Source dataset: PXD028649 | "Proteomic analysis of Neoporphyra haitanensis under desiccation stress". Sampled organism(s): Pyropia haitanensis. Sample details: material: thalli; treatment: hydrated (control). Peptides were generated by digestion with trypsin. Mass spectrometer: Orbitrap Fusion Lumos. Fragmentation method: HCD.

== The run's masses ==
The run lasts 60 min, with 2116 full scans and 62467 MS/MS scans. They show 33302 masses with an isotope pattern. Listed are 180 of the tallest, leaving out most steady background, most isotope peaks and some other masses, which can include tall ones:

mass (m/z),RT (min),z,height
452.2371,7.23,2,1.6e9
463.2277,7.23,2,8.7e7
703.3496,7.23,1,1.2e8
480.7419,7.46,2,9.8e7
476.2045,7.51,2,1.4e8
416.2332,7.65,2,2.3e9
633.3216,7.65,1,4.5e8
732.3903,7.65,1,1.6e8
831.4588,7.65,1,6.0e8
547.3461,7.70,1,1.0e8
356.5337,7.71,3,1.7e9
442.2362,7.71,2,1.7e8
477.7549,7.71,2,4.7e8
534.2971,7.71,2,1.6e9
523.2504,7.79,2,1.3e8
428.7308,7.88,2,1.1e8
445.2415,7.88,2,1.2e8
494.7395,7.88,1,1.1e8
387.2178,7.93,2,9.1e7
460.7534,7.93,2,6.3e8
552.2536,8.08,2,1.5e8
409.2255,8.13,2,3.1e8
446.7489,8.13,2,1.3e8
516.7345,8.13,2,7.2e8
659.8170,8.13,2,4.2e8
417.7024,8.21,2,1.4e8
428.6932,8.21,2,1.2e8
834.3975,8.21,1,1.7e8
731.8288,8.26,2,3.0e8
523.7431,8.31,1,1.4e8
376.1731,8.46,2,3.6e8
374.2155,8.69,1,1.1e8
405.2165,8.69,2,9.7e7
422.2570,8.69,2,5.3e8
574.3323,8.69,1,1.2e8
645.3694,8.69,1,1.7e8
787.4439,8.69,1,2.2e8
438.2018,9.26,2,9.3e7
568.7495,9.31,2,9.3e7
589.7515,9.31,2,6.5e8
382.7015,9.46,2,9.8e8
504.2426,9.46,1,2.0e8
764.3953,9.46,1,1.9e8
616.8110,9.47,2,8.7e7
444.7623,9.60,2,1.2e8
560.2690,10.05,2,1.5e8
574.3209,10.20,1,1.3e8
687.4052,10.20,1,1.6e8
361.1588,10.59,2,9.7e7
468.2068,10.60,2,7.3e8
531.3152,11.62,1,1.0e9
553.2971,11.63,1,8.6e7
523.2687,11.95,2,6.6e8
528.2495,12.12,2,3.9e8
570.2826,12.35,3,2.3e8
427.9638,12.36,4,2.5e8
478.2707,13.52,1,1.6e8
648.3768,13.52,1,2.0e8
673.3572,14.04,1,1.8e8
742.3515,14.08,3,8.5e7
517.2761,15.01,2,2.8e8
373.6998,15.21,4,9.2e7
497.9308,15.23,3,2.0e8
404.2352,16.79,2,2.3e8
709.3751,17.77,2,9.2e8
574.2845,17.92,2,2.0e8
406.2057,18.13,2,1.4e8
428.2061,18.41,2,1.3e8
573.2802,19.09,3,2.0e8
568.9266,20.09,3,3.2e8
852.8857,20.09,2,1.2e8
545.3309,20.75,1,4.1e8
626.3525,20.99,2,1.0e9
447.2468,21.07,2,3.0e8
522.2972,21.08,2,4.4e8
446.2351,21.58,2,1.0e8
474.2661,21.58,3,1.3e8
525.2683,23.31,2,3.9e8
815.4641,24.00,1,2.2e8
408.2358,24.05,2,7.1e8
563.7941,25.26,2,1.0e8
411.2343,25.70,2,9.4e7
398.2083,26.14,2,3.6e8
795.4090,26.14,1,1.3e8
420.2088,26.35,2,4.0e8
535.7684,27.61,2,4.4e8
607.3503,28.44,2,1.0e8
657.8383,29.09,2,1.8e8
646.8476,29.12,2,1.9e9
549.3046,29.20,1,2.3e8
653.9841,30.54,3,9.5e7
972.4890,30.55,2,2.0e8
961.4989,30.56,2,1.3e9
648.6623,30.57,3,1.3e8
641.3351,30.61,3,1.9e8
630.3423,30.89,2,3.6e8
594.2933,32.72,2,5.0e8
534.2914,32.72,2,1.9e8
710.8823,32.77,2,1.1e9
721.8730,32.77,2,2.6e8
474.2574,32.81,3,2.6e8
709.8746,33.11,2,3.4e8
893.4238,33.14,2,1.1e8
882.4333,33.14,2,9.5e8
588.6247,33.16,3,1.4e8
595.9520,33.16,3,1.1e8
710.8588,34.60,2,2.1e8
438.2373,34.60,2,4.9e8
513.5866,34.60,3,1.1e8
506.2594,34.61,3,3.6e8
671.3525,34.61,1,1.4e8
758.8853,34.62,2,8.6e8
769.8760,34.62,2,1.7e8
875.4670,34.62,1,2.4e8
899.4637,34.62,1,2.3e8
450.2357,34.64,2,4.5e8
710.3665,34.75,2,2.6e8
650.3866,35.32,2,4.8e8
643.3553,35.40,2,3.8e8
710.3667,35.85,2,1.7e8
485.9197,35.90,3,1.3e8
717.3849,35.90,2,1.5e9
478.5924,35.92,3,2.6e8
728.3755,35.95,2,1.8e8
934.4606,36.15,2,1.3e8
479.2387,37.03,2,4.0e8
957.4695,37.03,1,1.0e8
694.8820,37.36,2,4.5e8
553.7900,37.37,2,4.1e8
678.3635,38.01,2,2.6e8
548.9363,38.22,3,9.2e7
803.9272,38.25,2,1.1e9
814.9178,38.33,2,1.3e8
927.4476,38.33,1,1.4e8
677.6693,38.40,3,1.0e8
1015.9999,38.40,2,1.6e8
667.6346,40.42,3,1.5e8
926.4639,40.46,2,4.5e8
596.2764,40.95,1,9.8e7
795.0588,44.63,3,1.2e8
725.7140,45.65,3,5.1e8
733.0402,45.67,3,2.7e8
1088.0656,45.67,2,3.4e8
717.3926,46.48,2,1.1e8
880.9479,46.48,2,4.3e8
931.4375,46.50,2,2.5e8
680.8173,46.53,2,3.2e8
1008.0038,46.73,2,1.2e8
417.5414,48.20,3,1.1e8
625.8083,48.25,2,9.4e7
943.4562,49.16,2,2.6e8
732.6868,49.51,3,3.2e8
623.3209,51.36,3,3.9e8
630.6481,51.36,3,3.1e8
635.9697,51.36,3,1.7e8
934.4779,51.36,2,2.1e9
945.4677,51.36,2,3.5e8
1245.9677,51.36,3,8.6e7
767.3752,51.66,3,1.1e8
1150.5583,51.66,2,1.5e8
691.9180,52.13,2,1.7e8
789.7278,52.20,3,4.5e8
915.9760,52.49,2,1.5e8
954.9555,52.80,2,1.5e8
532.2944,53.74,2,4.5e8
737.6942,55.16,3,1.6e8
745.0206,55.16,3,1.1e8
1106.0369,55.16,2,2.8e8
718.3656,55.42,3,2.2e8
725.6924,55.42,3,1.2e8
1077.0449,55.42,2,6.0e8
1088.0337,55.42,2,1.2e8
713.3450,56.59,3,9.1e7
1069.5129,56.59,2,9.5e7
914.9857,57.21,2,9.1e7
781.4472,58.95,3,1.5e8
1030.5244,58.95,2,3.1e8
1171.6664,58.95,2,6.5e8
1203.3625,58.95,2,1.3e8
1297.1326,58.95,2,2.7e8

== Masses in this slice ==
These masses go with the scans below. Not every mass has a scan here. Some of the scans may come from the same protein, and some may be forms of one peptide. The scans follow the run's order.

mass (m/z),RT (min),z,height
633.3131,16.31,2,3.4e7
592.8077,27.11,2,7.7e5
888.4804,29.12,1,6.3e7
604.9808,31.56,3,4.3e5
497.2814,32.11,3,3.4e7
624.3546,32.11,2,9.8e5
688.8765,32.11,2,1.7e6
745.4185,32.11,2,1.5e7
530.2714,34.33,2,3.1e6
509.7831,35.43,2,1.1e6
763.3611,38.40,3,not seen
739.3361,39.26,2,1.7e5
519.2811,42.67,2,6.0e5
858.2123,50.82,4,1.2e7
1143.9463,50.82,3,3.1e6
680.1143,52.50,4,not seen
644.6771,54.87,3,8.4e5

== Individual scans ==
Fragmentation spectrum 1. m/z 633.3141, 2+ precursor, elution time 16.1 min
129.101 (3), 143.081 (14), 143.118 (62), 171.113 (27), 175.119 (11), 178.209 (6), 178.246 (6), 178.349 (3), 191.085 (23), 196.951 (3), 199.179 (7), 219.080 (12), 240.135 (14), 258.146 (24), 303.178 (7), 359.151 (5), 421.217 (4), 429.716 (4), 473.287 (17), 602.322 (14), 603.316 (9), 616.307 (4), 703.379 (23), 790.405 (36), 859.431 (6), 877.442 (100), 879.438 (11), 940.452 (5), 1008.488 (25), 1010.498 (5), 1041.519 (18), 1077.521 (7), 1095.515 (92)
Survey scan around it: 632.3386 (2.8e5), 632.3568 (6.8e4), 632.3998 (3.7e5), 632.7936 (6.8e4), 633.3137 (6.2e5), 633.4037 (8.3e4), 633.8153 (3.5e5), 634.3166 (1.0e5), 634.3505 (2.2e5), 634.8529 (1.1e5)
Possible peptides: {"AVSMSSTEGLQR": "confident, 99%"}
Protein: ATP synthase subunit beta, chloroplastic (atpB, Q1XDM8, Pyropia yezoensis)
Peak assignments: 175.119: y1 +R; 303.178: y2 +Q; 473.287: y4 +GL; 602.322: y5 +E; 703.379: y6 +T; 790.405: y7 +S; 877.442: y8 +S; 1008.488: y9 +M; 1095.515: y10 +S; 171.113: b2 +AV; 258.146: b3 +S; 859.431: y8-H2O; 240.135: b3-H2O; 143.118: a2; 191.085: int. SM-CO; 219.080: int. SM

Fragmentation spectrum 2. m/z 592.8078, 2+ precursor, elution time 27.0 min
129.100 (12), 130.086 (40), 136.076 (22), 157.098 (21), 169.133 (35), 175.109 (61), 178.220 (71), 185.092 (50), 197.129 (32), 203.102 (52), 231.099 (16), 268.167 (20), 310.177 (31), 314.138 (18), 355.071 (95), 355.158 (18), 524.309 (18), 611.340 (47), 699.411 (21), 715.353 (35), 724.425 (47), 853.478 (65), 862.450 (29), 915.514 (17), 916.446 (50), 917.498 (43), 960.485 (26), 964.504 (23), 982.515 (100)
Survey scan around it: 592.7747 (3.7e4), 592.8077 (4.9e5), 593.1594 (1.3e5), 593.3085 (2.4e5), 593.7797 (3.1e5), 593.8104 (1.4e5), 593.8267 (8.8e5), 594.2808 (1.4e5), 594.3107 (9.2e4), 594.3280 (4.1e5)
Possible peptides: {"TTEELSTLYK": "confident, 99%"}
Protein: Uncharacterized protein (I4F81_001971, A0ACC3BN95, Pyropia yezoensis)
Peak assignments: 310.177: y2 +YK; 524.309: y4 +TL; 611.340: y5 +S; 724.425: y6 +L; 853.478: y7 +E; 982.515: y8 +E; 203.102: b2 +TT; 130.086: y1-NH3; 964.504: y8-H2O; 185.092: b2-H2O; 314.138: b3-H2O; 175.109: a2; 231.099: int. TE; 136.076: imm(Y)

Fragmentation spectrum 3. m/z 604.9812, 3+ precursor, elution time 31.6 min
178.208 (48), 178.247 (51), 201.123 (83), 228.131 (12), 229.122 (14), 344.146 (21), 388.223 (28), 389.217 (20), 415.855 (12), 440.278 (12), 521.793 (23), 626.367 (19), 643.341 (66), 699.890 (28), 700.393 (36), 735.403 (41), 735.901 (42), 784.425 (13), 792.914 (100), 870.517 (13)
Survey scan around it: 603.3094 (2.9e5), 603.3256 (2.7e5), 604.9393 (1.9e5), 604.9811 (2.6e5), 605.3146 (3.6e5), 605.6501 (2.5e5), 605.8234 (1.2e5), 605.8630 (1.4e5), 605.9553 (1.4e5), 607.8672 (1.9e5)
Possible peptides: {"DLDAINEPYRPIPSGR": "fairly confident, 90%"}
Protein: Uncharacterized protein (I4F81_000128, A0ACC3BJ37, Pyropia yezoensis)
Peak assignments: 626.367: y6; 521.793: y9++ +PYR; 643.341: y11++ +NE; 699.890: y12++ +I; 735.403: y13++ +A; 792.914: y14++ +D; 229.122: b2 +DL; 344.146: b3 +D; 201.123: a2; 700.393: y12++ isotope; 735.901: y13++ isotope

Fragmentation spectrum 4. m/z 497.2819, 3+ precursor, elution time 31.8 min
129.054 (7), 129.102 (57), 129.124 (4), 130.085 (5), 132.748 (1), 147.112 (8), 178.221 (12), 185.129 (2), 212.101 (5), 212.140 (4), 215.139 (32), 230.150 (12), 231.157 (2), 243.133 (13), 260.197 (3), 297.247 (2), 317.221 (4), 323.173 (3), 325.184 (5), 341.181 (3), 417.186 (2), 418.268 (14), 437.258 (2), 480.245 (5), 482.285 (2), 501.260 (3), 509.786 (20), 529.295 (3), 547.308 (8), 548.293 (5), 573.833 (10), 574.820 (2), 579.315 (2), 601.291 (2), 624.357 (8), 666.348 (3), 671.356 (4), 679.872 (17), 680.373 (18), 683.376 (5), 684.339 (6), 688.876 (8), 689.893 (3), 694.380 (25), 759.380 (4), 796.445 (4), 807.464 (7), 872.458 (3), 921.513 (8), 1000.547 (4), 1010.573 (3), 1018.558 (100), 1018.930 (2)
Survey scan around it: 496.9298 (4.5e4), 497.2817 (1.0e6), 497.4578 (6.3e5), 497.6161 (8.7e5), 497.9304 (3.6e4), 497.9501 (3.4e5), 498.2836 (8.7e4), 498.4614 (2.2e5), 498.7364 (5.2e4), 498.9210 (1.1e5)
Possible peptides: {"LETKPNIFETGIK": "confident, 99%"}
Protein: ATP synthase subunit beta, chloroplastic (atpB, Q1XDM8, Pyropia yezoensis)
Peak assignments: 147.112: y1 +K; 260.197: y2 +I; 317.221: y3 +G; 418.268: y4 +T; 547.308: y5 +E; 694.380: y6 +F; 807.464: y7 +I; 921.513: y8 +N; 1018.558: y9 +P; 509.786: y9++; 573.833: y10++ +K; 624.357: y11++ +T; 688.876: y12++ +E; 243.133: b2 +LE; 683.376: b6; 129.102: y1-H2O; 130.085: y1-NH3; 529.295: y5-H2O; 1000.547: y9-H2O; 679.872: y12-H2O++; 680.373: y12-NH3++; 666.348: b6-NH3; 215.139: a2; 212.140: int. TK-H2O; 230.150: int. TK

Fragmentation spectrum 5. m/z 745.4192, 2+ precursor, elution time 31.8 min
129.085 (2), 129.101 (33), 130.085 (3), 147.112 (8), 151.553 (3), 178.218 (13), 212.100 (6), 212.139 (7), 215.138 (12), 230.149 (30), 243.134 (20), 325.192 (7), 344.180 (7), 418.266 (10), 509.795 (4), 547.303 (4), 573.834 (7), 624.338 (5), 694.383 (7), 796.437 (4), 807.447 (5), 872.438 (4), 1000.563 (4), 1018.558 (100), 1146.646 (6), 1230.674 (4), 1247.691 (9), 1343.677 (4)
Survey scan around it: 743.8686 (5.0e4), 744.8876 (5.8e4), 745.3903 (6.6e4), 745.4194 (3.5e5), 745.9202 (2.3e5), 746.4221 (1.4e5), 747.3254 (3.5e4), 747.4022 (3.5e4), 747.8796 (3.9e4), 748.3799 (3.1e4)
Same neutral mass as scan 4, at another charge and at about the same time. The peaks in common include scan 4's b2, y1, y4, y5, y6, y7, y9 and y10++.
Possible peptides: {"LETKPNIFETGIK": "confident, 99%"}
Protein: ATP synthase subunit beta, chloroplastic (atpB, Q1XDM8, Pyropia yezoensis)
Peak assignments: 147.112: y1 +K; 418.266: y4 +TGI; 547.303: y5 +E; 694.383: y6 +F; 807.447: y7 +I; 1018.558: y9 +PN; 1146.646: y10 +K; 573.834: y10++; 1247.691: y11 +T; 243.134: b2 +LE; 344.180: b3 +T; 129.101: y1-H2O; 130.085: y1-NH3; 1000.563: y9-H2O; 1230.674: y11-NH3; 215.138: a2; 212.100: int. PN; 212.139: int. TK-H2O; 230.149: int. TK

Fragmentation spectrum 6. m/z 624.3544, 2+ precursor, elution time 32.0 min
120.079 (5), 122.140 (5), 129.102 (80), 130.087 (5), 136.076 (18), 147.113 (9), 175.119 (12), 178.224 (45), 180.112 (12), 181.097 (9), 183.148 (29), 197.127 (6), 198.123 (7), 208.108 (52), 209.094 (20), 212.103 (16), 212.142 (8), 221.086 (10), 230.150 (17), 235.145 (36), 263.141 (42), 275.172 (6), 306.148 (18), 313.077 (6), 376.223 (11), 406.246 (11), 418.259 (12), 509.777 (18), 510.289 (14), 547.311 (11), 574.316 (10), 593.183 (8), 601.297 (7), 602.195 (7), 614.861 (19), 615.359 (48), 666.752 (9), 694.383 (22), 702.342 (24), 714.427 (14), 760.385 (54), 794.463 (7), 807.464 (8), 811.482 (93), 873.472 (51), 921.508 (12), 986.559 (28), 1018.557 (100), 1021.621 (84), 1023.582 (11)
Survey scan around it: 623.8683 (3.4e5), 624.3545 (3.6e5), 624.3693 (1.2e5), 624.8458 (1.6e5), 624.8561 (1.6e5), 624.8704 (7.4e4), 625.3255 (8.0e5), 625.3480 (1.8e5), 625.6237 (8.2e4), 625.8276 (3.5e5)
Compared with scan 5, the neutral mass is about 242.13 Da lighter. The two peak together, so the shorter may have broken off the longer in the ion source. Shared peaks include that scan's y1, y4, y5, y6, y7 and y9.
Possible peptides: {"TKPNIFETGIK": "confident, 99%"}
Protein: ATP synthase subunit beta, chloroplastic (atpB, Q1XDM8, Pyropia yezoensis)
Peak assignments: 147.113: y1 +K; 418.259: y4 +TGI; 547.311: y5 +E; 694.383: y6 +F; 807.464: y7 +I; 921.508: y8 +N; 1018.557: y9 +P; 509.777: y9++; 230.150: b2 +TK; 129.102: y1-H2O; 130.087: y1-NH3; 212.142: b2-H2O; 615.359: precursor-H2O++; 601.297: int. PNIFE; 702.342: int. PNIFET; 120.079: imm(F)

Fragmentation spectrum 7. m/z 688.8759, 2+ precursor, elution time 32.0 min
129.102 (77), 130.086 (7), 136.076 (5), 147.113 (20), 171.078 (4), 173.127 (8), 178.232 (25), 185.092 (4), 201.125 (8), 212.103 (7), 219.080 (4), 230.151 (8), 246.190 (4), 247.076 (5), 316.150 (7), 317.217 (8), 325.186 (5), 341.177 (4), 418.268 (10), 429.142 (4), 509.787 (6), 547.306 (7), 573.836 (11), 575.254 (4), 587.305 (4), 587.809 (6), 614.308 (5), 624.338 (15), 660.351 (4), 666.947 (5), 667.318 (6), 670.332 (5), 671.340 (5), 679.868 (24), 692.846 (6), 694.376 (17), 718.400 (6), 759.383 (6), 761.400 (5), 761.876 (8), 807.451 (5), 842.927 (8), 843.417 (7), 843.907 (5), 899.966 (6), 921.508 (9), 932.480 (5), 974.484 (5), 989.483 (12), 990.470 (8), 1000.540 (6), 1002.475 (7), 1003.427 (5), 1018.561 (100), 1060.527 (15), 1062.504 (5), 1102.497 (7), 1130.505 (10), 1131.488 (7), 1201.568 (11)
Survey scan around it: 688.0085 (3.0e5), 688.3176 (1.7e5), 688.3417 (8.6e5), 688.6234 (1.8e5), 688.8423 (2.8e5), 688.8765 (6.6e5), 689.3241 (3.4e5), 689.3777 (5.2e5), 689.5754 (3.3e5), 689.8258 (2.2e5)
Compared with scan 5, the neutral mass is about 113.09 Da lighter. The two peak together, so the shorter may have broken off the longer in the ion source. Shared peaks include scan 5's y1, y4, y5, y6, y7, y9 and y10++.
Possible peptides: {"ETKPNIFETGIK": "confident, 99%"}
Protein: ATP synthase subunit beta, chloroplastic (atpB, Q1XDM8, Pyropia yezoensis)
Peak assignments: 147.113: y1 +K; 317.217: y3 +GI; 418.268: y4 +T; 547.306: y5 +E; 694.376: y6 +F; 807.451: y7 +I; 921.508: y8 +N; 1018.561: y9 +P; 509.787: y9++; 573.836: y10++ +K; 1060.527: b9; 129.102: y1-H2O; 130.086: y1-NH3; 1000.540: y9-H2O; 341.177: b3-H2O; 679.868: precursor-H2O++; 212.103: int. PN; 230.151: int. TK; 325.186: int. PNI

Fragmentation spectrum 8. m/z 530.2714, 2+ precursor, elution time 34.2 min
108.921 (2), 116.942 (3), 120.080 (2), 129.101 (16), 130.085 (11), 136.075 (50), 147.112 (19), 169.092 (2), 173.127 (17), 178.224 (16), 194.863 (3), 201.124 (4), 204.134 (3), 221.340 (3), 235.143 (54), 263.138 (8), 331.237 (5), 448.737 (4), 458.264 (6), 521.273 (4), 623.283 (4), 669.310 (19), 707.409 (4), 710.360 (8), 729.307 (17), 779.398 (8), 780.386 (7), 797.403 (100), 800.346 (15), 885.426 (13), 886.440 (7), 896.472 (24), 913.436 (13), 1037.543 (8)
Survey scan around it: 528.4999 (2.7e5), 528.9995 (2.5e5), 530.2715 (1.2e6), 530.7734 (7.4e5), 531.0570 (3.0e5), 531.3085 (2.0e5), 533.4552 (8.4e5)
Possible peptides: {"YVSLEDAIK and a sodium ion in place of a proton (+21.982 Da), position not fixed by the fragments": "fairly confident, 90%"}
Protein: ATP synthase subunit beta, chloroplastic (atpB, Q1XDM8, Pyropia yezoensis)
Peak assignments: 147.112: y1 +K; 331.237: y3 +AI; 710.360: y6 +LE[+21.9819]D; 797.403: y7 +S; 896.472: y8 +V; 448.737: y8++; 263.138: b2 +YV; 729.307: b6; 800.346: b7 +A; 913.436: b8 +I; 129.101: y1-H2O; 130.085: y1-NH3; 779.398: y7-H2O; 780.386: y7-NH3; 235.143: a2; 521.273: precursor-H2O++; 173.127: int. SL-CO; 201.124: int. SL; 136.075: imm(Y)

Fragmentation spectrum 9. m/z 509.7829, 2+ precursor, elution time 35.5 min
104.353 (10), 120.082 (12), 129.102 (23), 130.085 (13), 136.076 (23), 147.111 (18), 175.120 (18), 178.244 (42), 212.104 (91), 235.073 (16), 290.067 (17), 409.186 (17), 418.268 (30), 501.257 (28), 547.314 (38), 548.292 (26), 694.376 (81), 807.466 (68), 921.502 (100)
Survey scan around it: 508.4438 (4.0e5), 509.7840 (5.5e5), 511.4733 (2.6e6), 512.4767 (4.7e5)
Compared with scan 6, this peptide measures about 229.14 Da lighter. The peaks in common include that scan's y1, y4, y5, y6, y7 and y8.
Possible peptides: {"PNIFETGIK": "confident, 99%"}
Protein: ATP synthase subunit beta, chloroplastic (atpB, Q1XDM8, Pyropia yezoensis)
Peak assignments: 147.111: y1 +K; 418.268: y4 +TGI; 547.314: y5 +E; 694.376: y6 +F; 807.466: y7 +I; 921.502: y8 +N; 212.104: b2 +PN; 129.102: y1-H2O; 130.085: y1-NH3; 120.082: imm(F)

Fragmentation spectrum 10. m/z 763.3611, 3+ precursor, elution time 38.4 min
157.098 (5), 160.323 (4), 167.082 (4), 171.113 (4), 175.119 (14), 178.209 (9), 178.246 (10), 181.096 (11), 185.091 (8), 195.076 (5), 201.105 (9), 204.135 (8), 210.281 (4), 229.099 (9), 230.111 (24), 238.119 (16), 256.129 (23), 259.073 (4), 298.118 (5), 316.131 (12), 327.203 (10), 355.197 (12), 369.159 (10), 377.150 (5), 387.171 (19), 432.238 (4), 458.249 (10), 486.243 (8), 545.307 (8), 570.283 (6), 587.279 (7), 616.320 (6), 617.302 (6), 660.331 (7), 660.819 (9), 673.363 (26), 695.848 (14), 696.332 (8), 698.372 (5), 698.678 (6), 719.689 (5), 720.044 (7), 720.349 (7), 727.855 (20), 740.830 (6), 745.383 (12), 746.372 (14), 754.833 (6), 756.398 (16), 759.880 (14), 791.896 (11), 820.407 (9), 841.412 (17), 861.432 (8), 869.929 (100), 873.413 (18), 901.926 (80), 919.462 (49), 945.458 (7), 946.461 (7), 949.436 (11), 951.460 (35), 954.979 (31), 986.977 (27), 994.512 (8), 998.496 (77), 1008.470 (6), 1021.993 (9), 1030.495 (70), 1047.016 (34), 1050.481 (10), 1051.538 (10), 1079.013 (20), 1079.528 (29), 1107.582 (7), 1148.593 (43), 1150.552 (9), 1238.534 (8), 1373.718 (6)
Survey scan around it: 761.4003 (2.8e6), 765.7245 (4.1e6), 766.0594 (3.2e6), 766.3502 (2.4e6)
Possible peptides: not identified

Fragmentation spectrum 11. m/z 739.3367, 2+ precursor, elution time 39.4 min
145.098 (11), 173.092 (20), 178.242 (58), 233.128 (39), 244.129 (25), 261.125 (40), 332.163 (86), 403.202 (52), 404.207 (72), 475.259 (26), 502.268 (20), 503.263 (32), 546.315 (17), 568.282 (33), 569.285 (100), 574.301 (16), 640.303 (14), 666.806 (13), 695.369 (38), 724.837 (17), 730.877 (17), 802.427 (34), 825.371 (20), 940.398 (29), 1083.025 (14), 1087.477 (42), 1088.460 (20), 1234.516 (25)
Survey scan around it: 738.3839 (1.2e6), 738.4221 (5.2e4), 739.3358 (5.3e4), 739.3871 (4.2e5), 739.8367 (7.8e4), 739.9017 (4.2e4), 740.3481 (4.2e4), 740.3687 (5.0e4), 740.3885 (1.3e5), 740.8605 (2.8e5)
Possible peptides: {"TAAFFDAYEAESR": "fairly confident, 90%"}
Protein: Uncharacterized protein (I4F81_012894, A0ACC3CJL3, Pyropia yezoensis)
Peak assignments: 825.371: y7; 940.398: y8 +D; 173.092: b2 +TA; 244.129: b3 +A; 1087.477: b10; 145.098: a2

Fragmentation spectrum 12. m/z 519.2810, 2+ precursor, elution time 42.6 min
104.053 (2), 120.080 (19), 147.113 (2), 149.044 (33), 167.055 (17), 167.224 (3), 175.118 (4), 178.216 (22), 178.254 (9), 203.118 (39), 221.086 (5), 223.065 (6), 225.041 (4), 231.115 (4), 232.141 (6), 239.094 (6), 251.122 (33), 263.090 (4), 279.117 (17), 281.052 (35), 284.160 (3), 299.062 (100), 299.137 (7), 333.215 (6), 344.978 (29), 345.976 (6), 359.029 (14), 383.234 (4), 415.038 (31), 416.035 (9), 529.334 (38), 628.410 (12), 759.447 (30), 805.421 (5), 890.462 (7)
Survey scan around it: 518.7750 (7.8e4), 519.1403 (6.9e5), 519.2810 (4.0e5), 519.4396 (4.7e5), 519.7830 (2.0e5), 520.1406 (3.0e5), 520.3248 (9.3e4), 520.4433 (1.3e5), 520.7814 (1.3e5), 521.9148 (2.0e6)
Possible peptides: {"FMMVPVSVK": "confident, 98%"}
Protein: Uncharacterized protein (I4F81_003281, A0ACC3BS65, Pyropia yezoensis)
Peak assignments: 147.113: y1 +K; 333.215: y3 +SV; 529.334: y5 +PV; 628.410: y6 +V; 759.447: y7 +M; 279.117: b2 +FM; 251.122: a2; 284.160: int. PVS; 104.053: imm(M); 120.080: imm(F)

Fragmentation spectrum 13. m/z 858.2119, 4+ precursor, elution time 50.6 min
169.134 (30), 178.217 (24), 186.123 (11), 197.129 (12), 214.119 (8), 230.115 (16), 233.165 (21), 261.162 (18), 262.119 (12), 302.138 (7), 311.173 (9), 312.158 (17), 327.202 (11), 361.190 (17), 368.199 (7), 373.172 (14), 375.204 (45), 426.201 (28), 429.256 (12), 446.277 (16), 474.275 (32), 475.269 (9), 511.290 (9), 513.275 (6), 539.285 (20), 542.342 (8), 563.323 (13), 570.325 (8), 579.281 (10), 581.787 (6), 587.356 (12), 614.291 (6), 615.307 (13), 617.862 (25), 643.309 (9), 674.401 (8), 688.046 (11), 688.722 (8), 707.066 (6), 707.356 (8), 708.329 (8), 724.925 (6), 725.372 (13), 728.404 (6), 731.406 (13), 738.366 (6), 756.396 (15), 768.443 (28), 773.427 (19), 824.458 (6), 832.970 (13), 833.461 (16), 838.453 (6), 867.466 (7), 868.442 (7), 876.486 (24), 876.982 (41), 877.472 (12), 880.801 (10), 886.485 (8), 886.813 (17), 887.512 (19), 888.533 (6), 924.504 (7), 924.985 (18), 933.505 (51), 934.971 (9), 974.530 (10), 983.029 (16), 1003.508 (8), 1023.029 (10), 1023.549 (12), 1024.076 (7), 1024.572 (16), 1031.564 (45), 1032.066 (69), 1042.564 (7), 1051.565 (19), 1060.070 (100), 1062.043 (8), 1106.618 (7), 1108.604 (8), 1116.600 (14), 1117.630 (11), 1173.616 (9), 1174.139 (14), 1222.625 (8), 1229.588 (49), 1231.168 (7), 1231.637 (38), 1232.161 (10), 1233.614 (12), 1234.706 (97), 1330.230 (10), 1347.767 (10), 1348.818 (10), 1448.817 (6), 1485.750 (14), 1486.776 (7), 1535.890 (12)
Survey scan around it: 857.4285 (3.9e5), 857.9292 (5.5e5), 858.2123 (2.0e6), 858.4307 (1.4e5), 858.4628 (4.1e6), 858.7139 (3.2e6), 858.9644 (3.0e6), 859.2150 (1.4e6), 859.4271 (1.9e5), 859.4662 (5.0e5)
Possible peptides: {"IFNVLGEPVDNLGPVNSESTLPIHRPAPAFTK": "confident, 99%"}
Protein: a variant or close relative of ATP synthase subunit beta, chloroplastic (atpB, Q1XDM8, Pyropia yezoensis)
Peak assignments: 563.323: y5; 731.406: y7 +PA; 887.512: y8 +R; 1024.572: y9 +H; 1234.706: y11 +PI; 617.862: y11++; 1347.767: y12 +L; 674.401: y12++; 1448.817: y13 +T; 724.925: y13++; 1535.890: y14 +S; 768.443: y14++; 832.970: y15++ +E; 876.486: y16++ +S; 933.505: y17++ +N; 983.029: y18++ +V; 1031.564: y19++ +P; 688.046: y19+++; 1060.070: y20++ +G; 707.066: y20+++; 1116.600: y21++ +L; 1173.616: y22++ +N; 1231.168: y23++ +D; 886.485: y25+++ +PV; 261.162: b2 +IF; 375.204: b3 +N; 474.275: b4 +V; 587.356: b5 +L; 773.427: b7 +GE; 824.458: y15-NH3++; 867.466: y16-H2O++; 924.504: y17-H2O++; 924.985: y17-NH3++; 974.530: y18-NH3++; 1023.029: y19-NH3++; 1051.565: y20-NH3++; 1222.625: y23-NH3++; 570.325: b5-NH3; 756.396: b7-NH3; 233.165: a2; 446.277: a4; 169.134: int. PV-CO; 186.123: int. NV-CO; 197.129: int. PV; 214.119: int. NV; 262.119: int. FN; 311.173: int. PVN; 312.158: int. PVD; 327.202: int. NVL; 361.190: int. FNV; 426.201: int. PVDN; 539.285: int. PVDNL; 876.982: y16++ isotope; 886.813: y25+++ isotope; 1032.066: y19++ isotope

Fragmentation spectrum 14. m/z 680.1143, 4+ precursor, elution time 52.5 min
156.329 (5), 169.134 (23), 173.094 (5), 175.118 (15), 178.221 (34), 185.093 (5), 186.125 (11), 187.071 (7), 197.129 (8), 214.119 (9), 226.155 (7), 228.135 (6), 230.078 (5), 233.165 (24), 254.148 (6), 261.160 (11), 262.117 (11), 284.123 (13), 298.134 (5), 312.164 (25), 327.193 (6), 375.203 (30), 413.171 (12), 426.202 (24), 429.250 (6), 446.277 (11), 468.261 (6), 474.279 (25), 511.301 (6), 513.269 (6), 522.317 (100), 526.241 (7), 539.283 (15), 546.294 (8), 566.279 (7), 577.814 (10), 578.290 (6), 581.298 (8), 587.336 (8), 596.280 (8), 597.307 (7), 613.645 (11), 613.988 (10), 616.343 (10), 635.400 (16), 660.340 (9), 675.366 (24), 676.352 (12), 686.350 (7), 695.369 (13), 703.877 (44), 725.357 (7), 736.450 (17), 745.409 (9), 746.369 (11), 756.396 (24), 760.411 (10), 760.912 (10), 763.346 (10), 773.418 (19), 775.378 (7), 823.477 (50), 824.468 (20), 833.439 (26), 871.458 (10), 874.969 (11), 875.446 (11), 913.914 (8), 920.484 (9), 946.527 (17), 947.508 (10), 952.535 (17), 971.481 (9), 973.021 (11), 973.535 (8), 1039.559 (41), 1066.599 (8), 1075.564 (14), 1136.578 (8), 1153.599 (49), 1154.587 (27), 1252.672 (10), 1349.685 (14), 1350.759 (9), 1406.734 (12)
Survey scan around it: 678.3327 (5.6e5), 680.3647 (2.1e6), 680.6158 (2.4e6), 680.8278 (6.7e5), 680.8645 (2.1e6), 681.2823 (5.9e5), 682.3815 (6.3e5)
Compared with scan 13, the neutral mass is about 712.39 Da lighter. Recurring here: scan 13's b2, b3, b4 and b7. Moved by the same mass, divided by the ion's charge: that scan's y8 to 175.118 (y1 here), y11 to 522.317 (y4 here), y19++ to 675.366 (y12++ here), y20++ to 703.877 (y13++ here), y21++ to 760.411 (y14++ here).
Possible peptides: {"IFNVLGEPVDNLGPVNSESTLPIHR": "confident, 99%"}
Protein: a variant or close relative of ATP synthase subunit beta, chloroplastic (atpB, Q1XDM8, Pyropia yezoensis)
Peak assignments: 175.118: y1 +R; 522.317: y4 +PIH; 635.400: y5 +L; 736.450: y6 +T; 823.477: y7 +S; 952.535: y8 +E; 1039.559: y9 +S; 1153.599: y10 +N; 1252.672: y11 +V; 675.366: y12++ +P; 1406.734: y13 +G; 703.877: y13++; 760.411: y14++ +L; 973.021: y18++; 261.160: b2 +IF; 375.203: b3 +N; 474.279: b4 +V; 773.418: b7 +LGE; 1136.578: y10-NH3; 695.369: y13-NH3++; 756.396: b7-NH3; 233.165: a2; 446.277: a4; 169.134: int. PV-CO; 186.125: int. NV-CO; 187.071: int. GE; 197.129: int. PV; 214.119: int. NV; 228.135: int. NL; 230.078: int. DN; 284.123: int. GEP; 426.202: int. PVDN; 539.283: int. PVDNL; 760.912: y14++ isotope

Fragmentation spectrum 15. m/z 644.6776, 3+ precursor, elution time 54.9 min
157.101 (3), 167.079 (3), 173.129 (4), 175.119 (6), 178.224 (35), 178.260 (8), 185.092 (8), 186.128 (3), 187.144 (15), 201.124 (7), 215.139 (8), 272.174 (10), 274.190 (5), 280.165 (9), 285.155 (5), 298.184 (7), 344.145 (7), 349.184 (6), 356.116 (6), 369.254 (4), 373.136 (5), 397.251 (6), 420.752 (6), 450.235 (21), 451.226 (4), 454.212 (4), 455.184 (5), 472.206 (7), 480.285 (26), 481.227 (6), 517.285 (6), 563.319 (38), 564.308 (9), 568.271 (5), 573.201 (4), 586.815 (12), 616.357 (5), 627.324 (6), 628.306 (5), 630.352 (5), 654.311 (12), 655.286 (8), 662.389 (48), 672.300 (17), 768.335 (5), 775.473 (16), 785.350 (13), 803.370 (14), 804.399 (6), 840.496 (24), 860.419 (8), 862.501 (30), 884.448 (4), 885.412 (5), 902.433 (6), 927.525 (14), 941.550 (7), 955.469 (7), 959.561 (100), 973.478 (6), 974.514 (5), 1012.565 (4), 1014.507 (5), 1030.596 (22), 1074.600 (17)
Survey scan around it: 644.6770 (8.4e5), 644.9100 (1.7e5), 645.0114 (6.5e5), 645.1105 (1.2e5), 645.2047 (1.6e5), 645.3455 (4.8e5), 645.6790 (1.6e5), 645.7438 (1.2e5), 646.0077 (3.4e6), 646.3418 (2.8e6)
Possible peptides: none found

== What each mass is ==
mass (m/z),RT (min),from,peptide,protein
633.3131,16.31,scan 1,AVSMSSTEGLQR,atpB
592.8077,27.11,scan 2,TTEELSTLYK,Uncharacterized protein (A0ACC3BN95)
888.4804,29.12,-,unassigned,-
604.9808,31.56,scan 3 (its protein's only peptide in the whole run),DLDAINEPYRPIPSGR,Uncharacterized protein (A0ACC3BJ37) (rests on one peptide)
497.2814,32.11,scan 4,LETKPNIFETGIK,atpB
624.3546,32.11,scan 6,TKPNIFETGIK,atpB
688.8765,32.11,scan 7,ETKPNIFETGIK,atpB
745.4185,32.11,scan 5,LETKPNIFETGIK,atpB
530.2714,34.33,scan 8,"YVSLEDAIK, carrying a sodium ion in place of a proton (+21.982 Da) at an undetermined site",atpB
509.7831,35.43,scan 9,PNIFETGIK,atpB
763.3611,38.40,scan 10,unassigned,-
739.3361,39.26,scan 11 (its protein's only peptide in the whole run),TAAFFDAYEAESR,Uncharacterized protein (A0ACC3CJL3) (rests on one peptide)
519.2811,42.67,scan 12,FMMVPVSVK,Uncharacterized protein (A0ACC3BS65)
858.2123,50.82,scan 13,IFNVLGEPVDNLGPVNSESTLPIHRPAPAFTK,a variant or close relative of atpB
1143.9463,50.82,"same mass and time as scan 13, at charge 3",IFNVLGEPVDNLGPVNSESTLPIHRPAPAFTK,a variant or close relative of atpB
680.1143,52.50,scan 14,IFNVLGEPVDNLGPVNSESTLPIHR,a variant or close relative of atpB
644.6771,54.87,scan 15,unassigned,-

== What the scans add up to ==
- Scans 1, 4, 5, 6, 7, 8, 9, 13 and 14: 8 peptides of ATP synthase subunit beta, chloroplastic (atpB, Q1XDM8, Pyropia yezoensis) or of its close relatives.